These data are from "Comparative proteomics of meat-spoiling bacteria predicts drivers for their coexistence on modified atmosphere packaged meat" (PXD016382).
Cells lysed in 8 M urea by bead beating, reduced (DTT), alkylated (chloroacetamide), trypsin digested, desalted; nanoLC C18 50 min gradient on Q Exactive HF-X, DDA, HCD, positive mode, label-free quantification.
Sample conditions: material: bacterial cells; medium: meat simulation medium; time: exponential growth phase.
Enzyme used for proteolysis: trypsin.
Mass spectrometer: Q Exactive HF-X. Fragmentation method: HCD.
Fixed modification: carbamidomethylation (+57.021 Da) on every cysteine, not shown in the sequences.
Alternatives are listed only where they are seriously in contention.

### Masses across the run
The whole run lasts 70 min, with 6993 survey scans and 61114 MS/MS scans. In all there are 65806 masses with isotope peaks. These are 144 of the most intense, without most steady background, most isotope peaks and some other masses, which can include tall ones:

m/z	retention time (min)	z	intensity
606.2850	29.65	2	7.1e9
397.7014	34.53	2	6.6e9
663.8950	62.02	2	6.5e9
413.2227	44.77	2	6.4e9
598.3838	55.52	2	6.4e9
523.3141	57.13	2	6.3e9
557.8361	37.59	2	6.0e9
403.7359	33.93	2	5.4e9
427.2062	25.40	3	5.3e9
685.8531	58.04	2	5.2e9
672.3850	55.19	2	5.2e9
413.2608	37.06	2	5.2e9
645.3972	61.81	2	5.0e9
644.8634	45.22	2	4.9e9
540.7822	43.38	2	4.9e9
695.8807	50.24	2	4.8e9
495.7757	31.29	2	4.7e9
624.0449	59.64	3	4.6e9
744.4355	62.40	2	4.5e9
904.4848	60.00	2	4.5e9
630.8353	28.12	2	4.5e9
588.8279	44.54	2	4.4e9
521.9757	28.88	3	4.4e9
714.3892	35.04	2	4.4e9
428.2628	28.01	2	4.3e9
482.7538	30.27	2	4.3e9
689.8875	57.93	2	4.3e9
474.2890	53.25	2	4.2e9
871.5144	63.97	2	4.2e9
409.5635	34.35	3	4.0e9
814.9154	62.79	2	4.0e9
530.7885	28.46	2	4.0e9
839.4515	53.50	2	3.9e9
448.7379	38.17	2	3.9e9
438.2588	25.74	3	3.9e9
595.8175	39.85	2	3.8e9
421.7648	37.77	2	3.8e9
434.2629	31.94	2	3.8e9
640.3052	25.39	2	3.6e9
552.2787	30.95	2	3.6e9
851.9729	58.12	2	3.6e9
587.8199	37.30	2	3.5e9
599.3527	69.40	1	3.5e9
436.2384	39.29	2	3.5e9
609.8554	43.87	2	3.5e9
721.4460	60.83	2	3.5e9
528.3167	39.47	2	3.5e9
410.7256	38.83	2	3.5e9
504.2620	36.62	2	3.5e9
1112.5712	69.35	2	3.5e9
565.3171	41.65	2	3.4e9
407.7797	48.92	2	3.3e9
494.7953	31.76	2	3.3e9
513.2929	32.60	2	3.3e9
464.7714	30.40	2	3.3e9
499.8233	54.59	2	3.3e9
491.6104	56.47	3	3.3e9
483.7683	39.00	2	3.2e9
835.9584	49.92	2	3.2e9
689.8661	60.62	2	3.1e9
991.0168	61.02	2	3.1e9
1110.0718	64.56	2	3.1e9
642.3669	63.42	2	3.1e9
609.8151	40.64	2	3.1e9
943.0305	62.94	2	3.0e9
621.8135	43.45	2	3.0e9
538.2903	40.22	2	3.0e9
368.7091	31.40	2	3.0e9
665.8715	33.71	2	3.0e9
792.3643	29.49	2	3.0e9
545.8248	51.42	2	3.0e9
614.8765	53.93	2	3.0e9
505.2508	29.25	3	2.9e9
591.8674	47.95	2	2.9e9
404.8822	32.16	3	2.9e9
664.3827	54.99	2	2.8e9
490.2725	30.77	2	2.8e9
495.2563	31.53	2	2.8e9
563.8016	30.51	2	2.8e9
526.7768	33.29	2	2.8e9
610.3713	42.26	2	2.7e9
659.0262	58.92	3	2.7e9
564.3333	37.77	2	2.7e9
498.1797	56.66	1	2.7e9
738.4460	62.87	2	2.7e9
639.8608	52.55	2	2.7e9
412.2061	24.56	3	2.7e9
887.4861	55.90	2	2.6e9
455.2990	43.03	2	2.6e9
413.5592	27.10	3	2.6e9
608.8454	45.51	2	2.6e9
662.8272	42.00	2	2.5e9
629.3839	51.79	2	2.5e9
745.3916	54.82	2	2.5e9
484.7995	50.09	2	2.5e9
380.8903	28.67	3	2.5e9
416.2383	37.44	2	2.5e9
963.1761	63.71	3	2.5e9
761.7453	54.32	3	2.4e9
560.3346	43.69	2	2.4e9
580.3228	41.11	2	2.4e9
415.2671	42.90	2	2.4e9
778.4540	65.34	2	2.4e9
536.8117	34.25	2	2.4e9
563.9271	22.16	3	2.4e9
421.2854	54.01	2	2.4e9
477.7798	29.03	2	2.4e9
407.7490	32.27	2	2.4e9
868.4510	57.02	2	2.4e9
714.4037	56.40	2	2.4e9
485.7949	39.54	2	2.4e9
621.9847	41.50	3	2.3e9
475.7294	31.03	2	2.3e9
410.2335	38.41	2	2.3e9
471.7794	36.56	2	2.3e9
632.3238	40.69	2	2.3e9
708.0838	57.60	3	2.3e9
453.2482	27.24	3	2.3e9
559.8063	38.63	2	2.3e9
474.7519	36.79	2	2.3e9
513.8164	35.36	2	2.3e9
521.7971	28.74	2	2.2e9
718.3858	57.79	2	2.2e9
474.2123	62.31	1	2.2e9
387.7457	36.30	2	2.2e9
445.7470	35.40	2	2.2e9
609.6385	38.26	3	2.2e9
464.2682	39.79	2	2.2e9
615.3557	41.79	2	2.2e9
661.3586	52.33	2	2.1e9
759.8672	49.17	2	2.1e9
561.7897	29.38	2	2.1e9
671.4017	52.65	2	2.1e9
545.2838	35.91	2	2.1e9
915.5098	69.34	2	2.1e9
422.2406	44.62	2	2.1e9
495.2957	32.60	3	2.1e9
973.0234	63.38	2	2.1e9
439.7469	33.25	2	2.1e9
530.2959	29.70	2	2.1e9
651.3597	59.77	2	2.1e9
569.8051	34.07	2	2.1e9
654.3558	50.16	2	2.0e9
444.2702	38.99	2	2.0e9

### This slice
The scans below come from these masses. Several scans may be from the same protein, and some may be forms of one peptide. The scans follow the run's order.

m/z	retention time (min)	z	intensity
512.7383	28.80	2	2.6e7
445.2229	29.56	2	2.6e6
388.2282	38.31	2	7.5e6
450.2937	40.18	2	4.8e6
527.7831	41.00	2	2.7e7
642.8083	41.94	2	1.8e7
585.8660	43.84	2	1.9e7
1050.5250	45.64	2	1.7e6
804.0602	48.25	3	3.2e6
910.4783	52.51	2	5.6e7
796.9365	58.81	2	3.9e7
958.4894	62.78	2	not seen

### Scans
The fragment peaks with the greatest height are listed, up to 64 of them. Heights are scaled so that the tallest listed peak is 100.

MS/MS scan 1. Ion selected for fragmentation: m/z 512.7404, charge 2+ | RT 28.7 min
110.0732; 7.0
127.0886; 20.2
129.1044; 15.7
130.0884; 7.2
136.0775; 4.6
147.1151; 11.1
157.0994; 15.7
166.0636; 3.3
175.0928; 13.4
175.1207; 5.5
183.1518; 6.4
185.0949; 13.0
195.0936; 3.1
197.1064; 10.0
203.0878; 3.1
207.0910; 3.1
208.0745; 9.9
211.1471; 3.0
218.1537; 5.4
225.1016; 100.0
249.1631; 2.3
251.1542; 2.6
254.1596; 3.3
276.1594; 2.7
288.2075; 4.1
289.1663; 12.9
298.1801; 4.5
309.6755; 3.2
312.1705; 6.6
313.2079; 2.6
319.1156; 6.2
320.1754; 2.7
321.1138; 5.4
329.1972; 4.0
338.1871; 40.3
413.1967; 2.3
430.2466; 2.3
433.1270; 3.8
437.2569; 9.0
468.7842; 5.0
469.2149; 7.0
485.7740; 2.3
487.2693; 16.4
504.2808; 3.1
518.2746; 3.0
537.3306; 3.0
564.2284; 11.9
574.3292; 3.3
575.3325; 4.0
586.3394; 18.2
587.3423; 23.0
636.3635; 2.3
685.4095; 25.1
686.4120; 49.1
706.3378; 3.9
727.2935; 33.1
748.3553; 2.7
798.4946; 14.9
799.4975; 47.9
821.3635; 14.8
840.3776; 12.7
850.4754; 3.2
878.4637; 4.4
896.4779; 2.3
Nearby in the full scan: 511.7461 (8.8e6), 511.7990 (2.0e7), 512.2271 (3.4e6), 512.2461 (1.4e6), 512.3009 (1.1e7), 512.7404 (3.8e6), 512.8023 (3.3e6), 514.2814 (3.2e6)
Top candidate: SPIYCDNR [strong, 90%]
From: Orotate phosphoribosyltransferase (pyrE, A0A7Z8G475)
Matched peaks: 175.1207 y1, 289.1663 y2, 564.2284 y4, 727.2935 y5, 840.3776 y6, 469.2149 y7 2+, 185.0949 b2, 298.1801 b3, 157.0994 a2, 136.0775 imm Y
Another precursor seems to contribute: SHIVVGTPGR, charge 2, m/z 511.80; its peaks: 225.1016 b2, 329.1972 y3, 338.1871 b3, 430.2466 y4, 437.2569 b4, 487.2693 y5, 586.3394 y6, 685.4095 y7, 798.4946 y8

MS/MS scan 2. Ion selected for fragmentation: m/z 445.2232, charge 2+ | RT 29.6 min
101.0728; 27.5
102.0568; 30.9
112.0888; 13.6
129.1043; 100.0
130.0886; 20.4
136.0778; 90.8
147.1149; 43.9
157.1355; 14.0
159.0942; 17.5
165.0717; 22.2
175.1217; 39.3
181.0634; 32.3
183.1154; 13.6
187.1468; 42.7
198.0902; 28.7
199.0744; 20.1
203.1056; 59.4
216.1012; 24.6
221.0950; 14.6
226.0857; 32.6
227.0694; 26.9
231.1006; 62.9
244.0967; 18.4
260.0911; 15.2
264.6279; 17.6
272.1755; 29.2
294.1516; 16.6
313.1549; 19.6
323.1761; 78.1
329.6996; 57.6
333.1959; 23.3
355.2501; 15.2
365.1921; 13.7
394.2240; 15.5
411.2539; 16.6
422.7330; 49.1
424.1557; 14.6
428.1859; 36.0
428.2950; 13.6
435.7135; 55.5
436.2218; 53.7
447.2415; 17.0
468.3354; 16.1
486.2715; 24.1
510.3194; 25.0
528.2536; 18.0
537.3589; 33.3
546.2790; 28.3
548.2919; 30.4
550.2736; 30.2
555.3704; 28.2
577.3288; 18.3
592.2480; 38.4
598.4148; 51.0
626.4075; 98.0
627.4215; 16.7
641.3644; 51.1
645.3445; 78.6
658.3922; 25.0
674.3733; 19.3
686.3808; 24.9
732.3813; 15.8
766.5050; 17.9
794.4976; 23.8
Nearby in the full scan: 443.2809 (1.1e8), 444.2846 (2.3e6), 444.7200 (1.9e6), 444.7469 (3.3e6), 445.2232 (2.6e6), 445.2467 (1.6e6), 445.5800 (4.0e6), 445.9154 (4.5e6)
Top candidate: QDPTNWK selected as M+1 [very strong, 99%]
From: Orotate phosphoribosyltransferase (pyrE, A0A7Z8G475)
Matched peaks: 147.1149 y1, 333.1959 y2, 447.2415 y3, 548.2919 y4, 645.3445 y5, 323.1761 y5 2+, 244.0967 b2, 129.1043 y1-H2O, 130.0886 y1-NH3, 226.0857 b2-H2O, 227.0694 b2-NH3, 101.0728 a1, 216.1012 a2, 313.1549 a3, 435.7135 parent-H2O 2+, 428.1859 internal DPTN, 159.0942 imm W

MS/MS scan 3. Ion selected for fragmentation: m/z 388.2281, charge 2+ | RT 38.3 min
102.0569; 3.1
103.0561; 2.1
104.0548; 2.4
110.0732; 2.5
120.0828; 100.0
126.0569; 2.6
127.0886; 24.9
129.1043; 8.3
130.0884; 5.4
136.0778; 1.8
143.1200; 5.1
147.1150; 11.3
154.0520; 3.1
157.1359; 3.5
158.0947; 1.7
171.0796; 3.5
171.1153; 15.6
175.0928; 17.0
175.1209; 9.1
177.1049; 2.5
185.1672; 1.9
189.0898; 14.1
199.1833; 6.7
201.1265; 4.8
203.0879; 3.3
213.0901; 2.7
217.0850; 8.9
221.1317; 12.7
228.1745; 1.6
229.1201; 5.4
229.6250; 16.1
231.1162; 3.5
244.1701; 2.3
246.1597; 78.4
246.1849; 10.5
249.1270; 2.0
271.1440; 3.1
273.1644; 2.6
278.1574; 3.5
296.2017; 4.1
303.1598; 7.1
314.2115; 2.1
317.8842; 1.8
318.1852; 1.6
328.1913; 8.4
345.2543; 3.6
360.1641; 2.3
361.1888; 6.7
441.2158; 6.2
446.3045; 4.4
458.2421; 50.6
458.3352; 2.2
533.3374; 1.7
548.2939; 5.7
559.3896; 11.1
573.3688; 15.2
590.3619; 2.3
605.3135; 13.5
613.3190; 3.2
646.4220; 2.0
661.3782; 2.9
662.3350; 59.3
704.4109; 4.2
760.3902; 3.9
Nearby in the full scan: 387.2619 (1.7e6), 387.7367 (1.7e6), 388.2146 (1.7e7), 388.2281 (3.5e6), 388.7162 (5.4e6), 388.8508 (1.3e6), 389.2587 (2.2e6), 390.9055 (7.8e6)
Top candidate: AMDIVVK [strong, 90%]
From: Osmoprotectant ABC transporter substrate-binding protein (CKN69_10930, A0A5F0MSV8)
Matched peaks: 147.1150 y1, 246.1849 y2, 345.2543 y3, 458.3352 y4, 573.3688 y5, 704.4109 y6, 203.0879 b2, 129.1043 y1-H2O, 130.0884 y1-NH3, 228.1745 y2-H2O, 175.0928 a2, 104.0548 imm M
Another precursor seems to contribute: IGFPDAR, charge 2, m/z 388.21; its peaks: 171.1153 b2, 175.1209 y1, 246.1597 y2, 318.1852 b3, 361.1888 y3, 458.2421 y4, 605.3135 y5, 662.3350 y6

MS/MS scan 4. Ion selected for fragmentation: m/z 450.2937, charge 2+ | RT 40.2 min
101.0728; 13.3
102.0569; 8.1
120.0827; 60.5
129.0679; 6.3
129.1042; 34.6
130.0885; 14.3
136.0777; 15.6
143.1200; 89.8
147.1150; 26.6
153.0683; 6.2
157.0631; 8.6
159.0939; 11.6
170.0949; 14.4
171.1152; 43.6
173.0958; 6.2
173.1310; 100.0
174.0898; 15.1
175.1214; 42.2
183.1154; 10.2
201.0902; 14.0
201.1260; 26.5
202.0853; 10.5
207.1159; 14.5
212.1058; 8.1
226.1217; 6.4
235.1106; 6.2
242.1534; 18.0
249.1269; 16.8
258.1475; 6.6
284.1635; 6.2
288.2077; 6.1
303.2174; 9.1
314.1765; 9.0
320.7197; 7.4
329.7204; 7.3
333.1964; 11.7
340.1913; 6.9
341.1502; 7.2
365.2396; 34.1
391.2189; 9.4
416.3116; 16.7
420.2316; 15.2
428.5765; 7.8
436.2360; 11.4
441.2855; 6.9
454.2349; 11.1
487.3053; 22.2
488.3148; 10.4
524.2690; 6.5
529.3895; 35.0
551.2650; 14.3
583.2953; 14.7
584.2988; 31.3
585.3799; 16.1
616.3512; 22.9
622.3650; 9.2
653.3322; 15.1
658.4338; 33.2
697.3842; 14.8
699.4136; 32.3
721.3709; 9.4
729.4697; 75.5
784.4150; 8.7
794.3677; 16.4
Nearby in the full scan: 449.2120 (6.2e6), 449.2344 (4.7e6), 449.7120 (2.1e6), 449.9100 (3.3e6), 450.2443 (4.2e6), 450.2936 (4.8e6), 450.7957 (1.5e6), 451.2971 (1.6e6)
Top candidate: GLAELIKR [strong, 95%]
From: Orotate phosphoribosyltransferase (pyrE, A0A7Z8G475)
Matched peaks: 175.1214 y1, 303.2174 y2, 529.3895 y4, 658.4338 y5, 329.7204 y5 2+, 729.4697 y6, 365.2396 y6 2+, 171.1152 b2, 242.1534 b3, 143.1200 a2, 441.2855 parent-H2O 2+, 314.1765 internal LAE, 102.0569 imm E

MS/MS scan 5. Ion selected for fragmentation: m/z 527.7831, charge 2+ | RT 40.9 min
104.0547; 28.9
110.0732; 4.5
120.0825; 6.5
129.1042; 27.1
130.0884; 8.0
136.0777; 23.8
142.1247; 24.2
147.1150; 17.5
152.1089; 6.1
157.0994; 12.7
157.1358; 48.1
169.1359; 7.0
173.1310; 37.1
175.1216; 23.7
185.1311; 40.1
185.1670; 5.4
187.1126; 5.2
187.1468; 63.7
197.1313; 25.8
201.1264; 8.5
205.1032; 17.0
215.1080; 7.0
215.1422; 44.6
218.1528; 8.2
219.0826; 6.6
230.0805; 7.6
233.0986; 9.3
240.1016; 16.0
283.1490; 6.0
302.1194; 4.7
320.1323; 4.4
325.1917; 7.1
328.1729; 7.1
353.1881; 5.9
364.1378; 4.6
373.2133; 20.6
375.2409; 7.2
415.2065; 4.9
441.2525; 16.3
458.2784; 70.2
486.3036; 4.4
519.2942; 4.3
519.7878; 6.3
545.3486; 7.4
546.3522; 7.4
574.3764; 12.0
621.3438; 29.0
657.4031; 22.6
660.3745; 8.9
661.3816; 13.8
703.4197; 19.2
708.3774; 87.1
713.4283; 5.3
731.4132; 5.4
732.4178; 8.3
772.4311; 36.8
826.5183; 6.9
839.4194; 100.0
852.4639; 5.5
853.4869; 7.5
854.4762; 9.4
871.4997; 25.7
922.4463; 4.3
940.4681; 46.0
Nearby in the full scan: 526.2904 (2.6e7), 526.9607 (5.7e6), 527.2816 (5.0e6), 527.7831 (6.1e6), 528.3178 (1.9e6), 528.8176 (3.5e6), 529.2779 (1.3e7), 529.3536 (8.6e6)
Top candidate: ITMSYPSVR selected as M+1 [very strong, 99%]
From: Orotate phosphoribosyltransferase (pyrE, A0A7Z8G475)
Matched peaks: 175.1216 y1, 458.2784 y4, 621.3438 y5, 708.3774 y6, 839.4194 y7, 940.4681 y8, 215.1422 b2, 441.2525 y4-NH3, 197.1313 b2-H2O, 328.1729 b3-H2O, 415.2065 b4-H2O, 187.1468 a2, 205.1032 internal TM-CO, 219.0826 internal MS, 233.0986 internal TM, 302.1194 internal TMS-H2O, 320.1323 internal TMS, 104.0547 imm M, 136.0777 imm Y

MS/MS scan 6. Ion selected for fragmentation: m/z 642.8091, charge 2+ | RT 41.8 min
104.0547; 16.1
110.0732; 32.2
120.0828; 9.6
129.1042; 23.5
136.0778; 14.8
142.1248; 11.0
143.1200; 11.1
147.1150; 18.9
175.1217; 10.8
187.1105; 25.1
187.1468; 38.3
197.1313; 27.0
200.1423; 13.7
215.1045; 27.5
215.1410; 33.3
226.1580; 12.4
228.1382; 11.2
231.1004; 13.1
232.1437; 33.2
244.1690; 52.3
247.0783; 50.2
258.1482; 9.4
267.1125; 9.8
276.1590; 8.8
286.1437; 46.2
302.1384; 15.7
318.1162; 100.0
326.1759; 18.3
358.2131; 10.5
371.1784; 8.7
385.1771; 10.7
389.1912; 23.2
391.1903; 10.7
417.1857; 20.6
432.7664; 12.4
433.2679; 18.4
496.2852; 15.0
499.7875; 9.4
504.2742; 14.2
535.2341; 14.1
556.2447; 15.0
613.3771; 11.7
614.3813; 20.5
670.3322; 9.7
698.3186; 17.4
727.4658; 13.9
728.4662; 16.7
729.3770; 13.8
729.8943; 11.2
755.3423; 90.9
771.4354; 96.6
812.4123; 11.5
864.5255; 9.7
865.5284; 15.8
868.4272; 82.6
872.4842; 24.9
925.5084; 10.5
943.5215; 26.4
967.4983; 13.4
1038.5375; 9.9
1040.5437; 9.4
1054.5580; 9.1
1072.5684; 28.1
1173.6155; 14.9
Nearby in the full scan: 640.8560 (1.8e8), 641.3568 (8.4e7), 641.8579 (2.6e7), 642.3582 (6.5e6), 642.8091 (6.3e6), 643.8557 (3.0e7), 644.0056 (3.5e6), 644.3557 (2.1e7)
Top candidate: MDAVLGYSTDGR [very strong, 99%]
From: Osmoprotectant ABC transporter substrate-binding protein (CKN69_10930, A0A5F0MSV8)
Matched peaks: 175.1217 y1, 232.1437 y2, 698.3186 y6, 755.3423 y7, 868.4272 y8, 967.4983 y9, 1038.5375 y10, 247.0783 b2, 318.1162 b3, 417.1857 b4, 389.1912 a4, 286.1437 internal DAV, 104.0547 imm M, 136.0778 imm Y

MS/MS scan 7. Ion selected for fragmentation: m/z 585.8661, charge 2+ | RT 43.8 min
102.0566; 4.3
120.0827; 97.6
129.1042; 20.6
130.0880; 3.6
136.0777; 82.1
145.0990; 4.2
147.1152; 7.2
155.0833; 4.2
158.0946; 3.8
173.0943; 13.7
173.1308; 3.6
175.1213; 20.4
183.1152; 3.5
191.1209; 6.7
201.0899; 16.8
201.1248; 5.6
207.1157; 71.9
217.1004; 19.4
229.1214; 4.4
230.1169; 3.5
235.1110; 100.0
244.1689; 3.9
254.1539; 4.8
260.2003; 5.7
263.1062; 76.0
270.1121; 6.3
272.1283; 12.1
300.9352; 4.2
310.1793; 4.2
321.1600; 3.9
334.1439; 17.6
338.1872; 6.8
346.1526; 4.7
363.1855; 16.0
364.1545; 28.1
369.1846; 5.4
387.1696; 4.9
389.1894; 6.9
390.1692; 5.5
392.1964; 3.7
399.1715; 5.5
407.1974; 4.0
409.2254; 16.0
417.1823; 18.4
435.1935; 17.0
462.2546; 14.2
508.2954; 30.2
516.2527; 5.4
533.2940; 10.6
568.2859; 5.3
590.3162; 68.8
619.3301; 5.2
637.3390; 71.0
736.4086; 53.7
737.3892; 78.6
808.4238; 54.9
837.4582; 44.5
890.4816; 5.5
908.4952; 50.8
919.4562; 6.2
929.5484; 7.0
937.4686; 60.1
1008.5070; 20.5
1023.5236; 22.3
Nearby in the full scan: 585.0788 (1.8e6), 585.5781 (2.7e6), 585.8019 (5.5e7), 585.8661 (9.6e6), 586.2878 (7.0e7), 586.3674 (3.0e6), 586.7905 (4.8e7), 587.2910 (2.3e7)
Top candidate: unknown

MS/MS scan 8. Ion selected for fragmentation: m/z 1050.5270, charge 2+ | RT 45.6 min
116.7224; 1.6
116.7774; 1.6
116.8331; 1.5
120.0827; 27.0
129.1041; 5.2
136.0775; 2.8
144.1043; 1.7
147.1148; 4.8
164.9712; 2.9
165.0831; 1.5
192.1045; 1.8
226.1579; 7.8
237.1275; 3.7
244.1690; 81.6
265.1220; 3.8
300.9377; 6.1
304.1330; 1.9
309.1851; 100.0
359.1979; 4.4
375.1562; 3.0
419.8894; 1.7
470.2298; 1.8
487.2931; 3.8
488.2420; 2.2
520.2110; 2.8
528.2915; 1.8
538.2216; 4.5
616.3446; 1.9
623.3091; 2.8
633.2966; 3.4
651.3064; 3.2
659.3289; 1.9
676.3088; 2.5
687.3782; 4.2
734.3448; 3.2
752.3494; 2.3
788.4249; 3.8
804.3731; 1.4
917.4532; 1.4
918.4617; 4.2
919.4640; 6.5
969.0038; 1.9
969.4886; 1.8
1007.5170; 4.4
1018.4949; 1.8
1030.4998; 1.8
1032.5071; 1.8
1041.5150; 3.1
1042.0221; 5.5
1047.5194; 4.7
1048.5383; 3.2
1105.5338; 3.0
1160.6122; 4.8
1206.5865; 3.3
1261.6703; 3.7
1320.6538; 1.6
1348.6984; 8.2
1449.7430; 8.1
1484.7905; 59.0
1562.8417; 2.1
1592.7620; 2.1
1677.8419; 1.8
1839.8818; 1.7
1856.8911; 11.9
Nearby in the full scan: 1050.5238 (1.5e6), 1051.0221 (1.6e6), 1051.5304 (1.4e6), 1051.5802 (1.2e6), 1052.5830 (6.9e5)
Top candidate: YTGTDLTSTLQMTAEKDPK [very strong, 99%]
From: Osmoprotectant ABC transporter substrate-binding protein (CKN69_10930, A0A5F0MSV8)
Matched peaks: 147.1148 y1, 244.1690 y2, 359.1979 y3, 487.2931 y4, 616.3446 y5, 687.3782 y6, 788.4249 y7, 919.4640 y8, 1047.5194 y9, 1160.6122 y10, 1261.6703 y11, 1348.6984 y12, 1449.7430 y13, 1562.8417 y14, 1677.8419 y15, 918.4617 y17 2+, 969.0038 y18 2+, 265.1220 b2, 538.2216 b5, 651.3064 b6, 752.3494 b7, 1856.8911 b17, 129.1041 y1-H2O, 226.1579 y2-H2O, 1030.4998 y9-NH3, 304.1330 b3-H2O, 520.2110 b5-H2O, 633.2966 b6-H2O, 734.3448 b7-H2O, 237.1275 a2, 623.3091 a6, 1041.5150 parent-H2O 2+, 1042.0221 parent-NH3 2+, 375.1562 internal TGTD, 470.2298 internal EKDP, 136.0775 imm Y

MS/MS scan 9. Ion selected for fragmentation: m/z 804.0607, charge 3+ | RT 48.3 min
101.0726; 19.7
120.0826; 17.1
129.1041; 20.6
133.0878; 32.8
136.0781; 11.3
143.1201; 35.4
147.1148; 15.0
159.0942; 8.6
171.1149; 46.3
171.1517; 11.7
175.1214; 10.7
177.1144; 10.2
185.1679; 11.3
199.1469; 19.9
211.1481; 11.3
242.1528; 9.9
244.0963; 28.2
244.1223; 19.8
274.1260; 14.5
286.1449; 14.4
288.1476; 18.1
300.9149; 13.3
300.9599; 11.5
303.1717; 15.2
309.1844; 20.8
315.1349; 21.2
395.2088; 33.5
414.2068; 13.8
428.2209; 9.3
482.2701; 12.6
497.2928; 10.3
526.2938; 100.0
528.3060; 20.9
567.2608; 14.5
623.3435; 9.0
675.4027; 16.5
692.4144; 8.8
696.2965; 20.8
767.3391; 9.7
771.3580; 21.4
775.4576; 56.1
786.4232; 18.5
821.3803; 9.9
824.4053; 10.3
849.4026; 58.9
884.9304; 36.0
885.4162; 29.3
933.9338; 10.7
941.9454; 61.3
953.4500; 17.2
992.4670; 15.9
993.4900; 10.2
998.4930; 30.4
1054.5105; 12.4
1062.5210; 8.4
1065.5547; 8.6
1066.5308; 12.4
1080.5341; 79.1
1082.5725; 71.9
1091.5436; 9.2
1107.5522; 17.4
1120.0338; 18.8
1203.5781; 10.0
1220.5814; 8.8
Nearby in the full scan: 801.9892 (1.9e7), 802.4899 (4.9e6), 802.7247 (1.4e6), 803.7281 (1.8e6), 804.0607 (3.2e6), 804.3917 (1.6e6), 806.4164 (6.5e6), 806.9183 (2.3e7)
Top candidate: VADQLNAGVDSSWLEKEGDGYR selected as M+1 [very strong, 99%]
From: Osmoprotectant ABC transporter substrate-binding protein (CKN69_10930, A0A5F0MSV8)
Matched peaks: 175.1214 y1, 395.2088 y3, 567.2608 y5, 696.2965 y6, 824.4053 y7, 953.4500 y8, 1066.5308 y9, 771.3580 y13 2+, 849.4026 y15 2+, 884.9304 y16 2+, 941.9454 y17 2+, 998.4930 y18 2+, 1062.5210 y19 2+, 1120.0338 y20 2+, 171.1149 b2, 286.1449 b3, 414.2068 b4, 143.1201 a2, 315.1349 internal ADQ, 428.2209 internal ADQL, 101.0726 imm Q, 136.0781 imm Y, 159.0942 imm W

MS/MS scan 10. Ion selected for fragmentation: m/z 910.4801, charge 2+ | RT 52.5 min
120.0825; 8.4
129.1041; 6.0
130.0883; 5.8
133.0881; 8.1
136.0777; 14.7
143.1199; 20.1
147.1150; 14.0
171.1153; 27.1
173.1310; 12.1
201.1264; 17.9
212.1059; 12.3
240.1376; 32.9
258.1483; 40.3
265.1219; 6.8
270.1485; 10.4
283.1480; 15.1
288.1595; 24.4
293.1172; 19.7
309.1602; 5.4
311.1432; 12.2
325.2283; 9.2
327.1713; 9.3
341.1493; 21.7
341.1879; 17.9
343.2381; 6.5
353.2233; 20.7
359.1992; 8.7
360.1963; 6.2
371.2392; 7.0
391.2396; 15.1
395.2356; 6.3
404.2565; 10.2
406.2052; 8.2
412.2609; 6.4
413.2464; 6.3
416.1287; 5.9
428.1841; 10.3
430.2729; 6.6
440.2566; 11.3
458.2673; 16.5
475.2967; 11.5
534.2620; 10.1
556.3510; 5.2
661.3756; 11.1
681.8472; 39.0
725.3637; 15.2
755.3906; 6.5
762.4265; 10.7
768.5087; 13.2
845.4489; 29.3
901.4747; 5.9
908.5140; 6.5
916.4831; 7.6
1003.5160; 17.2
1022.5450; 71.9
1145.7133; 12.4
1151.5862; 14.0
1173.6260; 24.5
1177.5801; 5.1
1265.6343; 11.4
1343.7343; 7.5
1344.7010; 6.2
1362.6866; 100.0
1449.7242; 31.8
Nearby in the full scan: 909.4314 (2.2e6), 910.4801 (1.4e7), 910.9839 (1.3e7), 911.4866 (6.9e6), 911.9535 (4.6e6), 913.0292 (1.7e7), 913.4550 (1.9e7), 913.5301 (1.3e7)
Top candidate: AVSLSPNEPYTWASGIK [very strong, 99%]
From: Orotate phosphoribosyltransferase (pyrE, A0A7Z8G475)
Matched peaks: 147.1150 y1, 404.2565 y4, 475.2967 y5, 661.3756 y6, 762.4265 y7, 1022.5450 y9, 1151.5862 y10, 1265.6343 y11, 1362.6866 y12, 681.8472 y12 2+, 1449.7242 y13, 725.3637 y13 2+, 171.1153 b2, 258.1483 b3, 458.2673 b5, 129.1041 y1-H2O, 130.0883 y1-NH3, 240.1376 b3-H2O, 353.2233 b4-H2O, 440.2566 b5-H2O, 143.1199 a2, 430.2729 a5, 901.4747 parent-H2O 2+, 173.1310 internal SL-CO, 201.1264 internal SL, 212.1059 internal PN, 265.1219 internal YT, 270.1485 internal SLS-H2O, 288.1595 internal SLS, 341.1493 internal PNE, 428.1841 internal SPNE, 136.0777 imm Y

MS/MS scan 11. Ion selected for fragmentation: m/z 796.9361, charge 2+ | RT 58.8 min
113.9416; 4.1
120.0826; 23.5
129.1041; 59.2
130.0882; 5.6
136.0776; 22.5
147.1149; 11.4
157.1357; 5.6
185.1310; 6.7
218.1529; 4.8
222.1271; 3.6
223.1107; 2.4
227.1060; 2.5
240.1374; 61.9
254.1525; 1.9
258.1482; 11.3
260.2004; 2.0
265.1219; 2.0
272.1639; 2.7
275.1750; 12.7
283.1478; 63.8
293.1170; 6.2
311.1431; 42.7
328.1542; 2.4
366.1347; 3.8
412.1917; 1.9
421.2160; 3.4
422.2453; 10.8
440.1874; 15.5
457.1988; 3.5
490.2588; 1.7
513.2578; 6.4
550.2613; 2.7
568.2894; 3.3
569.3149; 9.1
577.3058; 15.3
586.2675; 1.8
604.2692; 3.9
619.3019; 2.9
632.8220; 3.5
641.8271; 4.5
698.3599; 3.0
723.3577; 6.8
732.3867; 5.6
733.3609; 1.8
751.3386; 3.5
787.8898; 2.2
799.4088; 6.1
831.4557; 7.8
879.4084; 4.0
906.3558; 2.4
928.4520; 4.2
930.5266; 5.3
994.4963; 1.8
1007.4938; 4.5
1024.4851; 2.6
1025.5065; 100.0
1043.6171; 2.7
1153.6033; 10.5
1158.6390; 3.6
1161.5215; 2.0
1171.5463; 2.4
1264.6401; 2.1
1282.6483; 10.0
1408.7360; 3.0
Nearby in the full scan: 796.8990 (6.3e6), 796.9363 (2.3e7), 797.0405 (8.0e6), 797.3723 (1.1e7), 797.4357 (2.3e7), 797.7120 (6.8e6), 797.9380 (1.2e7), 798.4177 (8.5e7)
Top candidate: IASYDLVVLEDDLK [strong, 90%]
From: Osmoprotectant ABC transporter substrate-binding protein (CKN69_10930, A0A5F0MSV8)
Matched peaks: 147.1149 y1, 260.2004 y2, 490.2588 y4, 619.3019 y5, 732.3867 y6, 831.4557 y7, 930.5266 y8, 1043.6171 y9, 1158.6390 y10, 1408.7360 y12, 185.1310 b2, 272.1639 b3, 550.2613 b5, 129.1041 y1-H2O, 130.0882 y1-NH3, 254.1525 b3-H2O, 157.1357 a2, 136.0776 imm Y

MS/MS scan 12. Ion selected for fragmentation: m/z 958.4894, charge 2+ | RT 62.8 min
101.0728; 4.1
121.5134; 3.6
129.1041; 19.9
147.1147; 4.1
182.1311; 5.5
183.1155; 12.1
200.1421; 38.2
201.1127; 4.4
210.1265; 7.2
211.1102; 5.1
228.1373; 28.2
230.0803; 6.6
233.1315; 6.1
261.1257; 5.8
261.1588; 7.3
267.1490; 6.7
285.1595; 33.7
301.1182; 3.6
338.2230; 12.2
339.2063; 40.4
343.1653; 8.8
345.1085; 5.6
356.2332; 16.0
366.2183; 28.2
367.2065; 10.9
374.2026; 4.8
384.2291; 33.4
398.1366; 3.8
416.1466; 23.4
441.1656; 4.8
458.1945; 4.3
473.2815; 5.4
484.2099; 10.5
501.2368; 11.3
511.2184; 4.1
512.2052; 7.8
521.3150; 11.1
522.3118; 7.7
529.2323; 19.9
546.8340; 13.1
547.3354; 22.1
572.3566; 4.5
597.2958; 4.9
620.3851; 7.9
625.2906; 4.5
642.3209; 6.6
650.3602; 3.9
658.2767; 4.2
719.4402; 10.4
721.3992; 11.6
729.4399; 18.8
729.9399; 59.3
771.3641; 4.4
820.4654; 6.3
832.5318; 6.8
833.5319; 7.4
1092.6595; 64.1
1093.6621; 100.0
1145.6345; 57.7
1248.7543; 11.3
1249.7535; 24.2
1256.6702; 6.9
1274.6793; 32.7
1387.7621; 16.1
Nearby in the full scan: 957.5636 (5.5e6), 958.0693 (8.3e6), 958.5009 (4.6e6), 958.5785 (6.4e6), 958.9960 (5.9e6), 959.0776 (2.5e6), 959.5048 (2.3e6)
Top candidate: ADNDLIEPEVVAQDFLK [strong, 90%]
From: Osmoprotectant ABC transporter substrate-binding protein (CKN69_10930, A0A5F0MSV8)
Matched peaks: 147.1147 y1, 650.3602 y5, 721.3992 y6, 820.4654 y7, 1145.6345 y10, 1274.6793 y11, 1387.7621 y12, 301.1182 b3, 416.1466 b4, 529.2323 b5, 642.3209 b6, 771.3641 b7, 129.1041 y1-H2O, 1256.6702 y11-H2O, 398.1366 b4-H2O, 511.2184 b5-H2O, 512.2052 b5-NH3, 625.2906 b6-NH3, 501.2368 a5, 343.1653 internal NDL, 345.1085 internal DND, 458.1945 internal DNDL, 101.0728 imm Q

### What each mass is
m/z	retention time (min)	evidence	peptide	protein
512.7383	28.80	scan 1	SPIYCDNR	pyrE
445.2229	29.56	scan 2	QDPTNWK selected as M+1	pyrE
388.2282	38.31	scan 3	AMDIVVK	Osmoprotectant ABC transporter substrate-binding protein (A0A5F0MSV8)
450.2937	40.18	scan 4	GLAELIKR	pyrE
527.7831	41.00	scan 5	ITMSYPSVR selected as M+1	pyrE
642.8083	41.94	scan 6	MDAVLGYSTDGR	Osmoprotectant ABC transporter substrate-binding protein (A0A5F0MSV8)
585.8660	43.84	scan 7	unknown	-
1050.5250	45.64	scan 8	YTGTDLTSTLQMTAEKDPK	Osmoprotectant ABC transporter substrate-binding protein (A0A5F0MSV8)
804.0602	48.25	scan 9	VADQLNAGVDSSWLEKEGDGYR selected as M+1	Osmoprotectant ABC transporter substrate-binding protein (A0A5F0MSV8)
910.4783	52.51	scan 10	AVSLSPNEPYTWASGIK	pyrE
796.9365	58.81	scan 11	IASYDLVVLEDDLK	Osmoprotectant ABC transporter substrate-binding protein (A0A5F0MSV8)
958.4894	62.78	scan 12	ADNDLIEPEVVAQDFLK	Osmoprotectant ABC transporter substrate-binding protein (A0A5F0MSV8)

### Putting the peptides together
- Scans 1, 2, 4, 5 and 10: 5 peptides of Orotate phosphoribosyltransferase (pyrE, A0A7Z8G475). These scans cover residues 16-49, 55-62 and 202-208 of its 209 residues.
- Scans 3, 6, 8, 9, 11 and 12: 6 peptides of Osmoprotectant ABC transporter substrate-binding protein (CKN69_10930, A0A5F0MSV8). These scans cover residues 91-109, 111-117, 160-181, 211-236 and 281-297 of its 307 residues.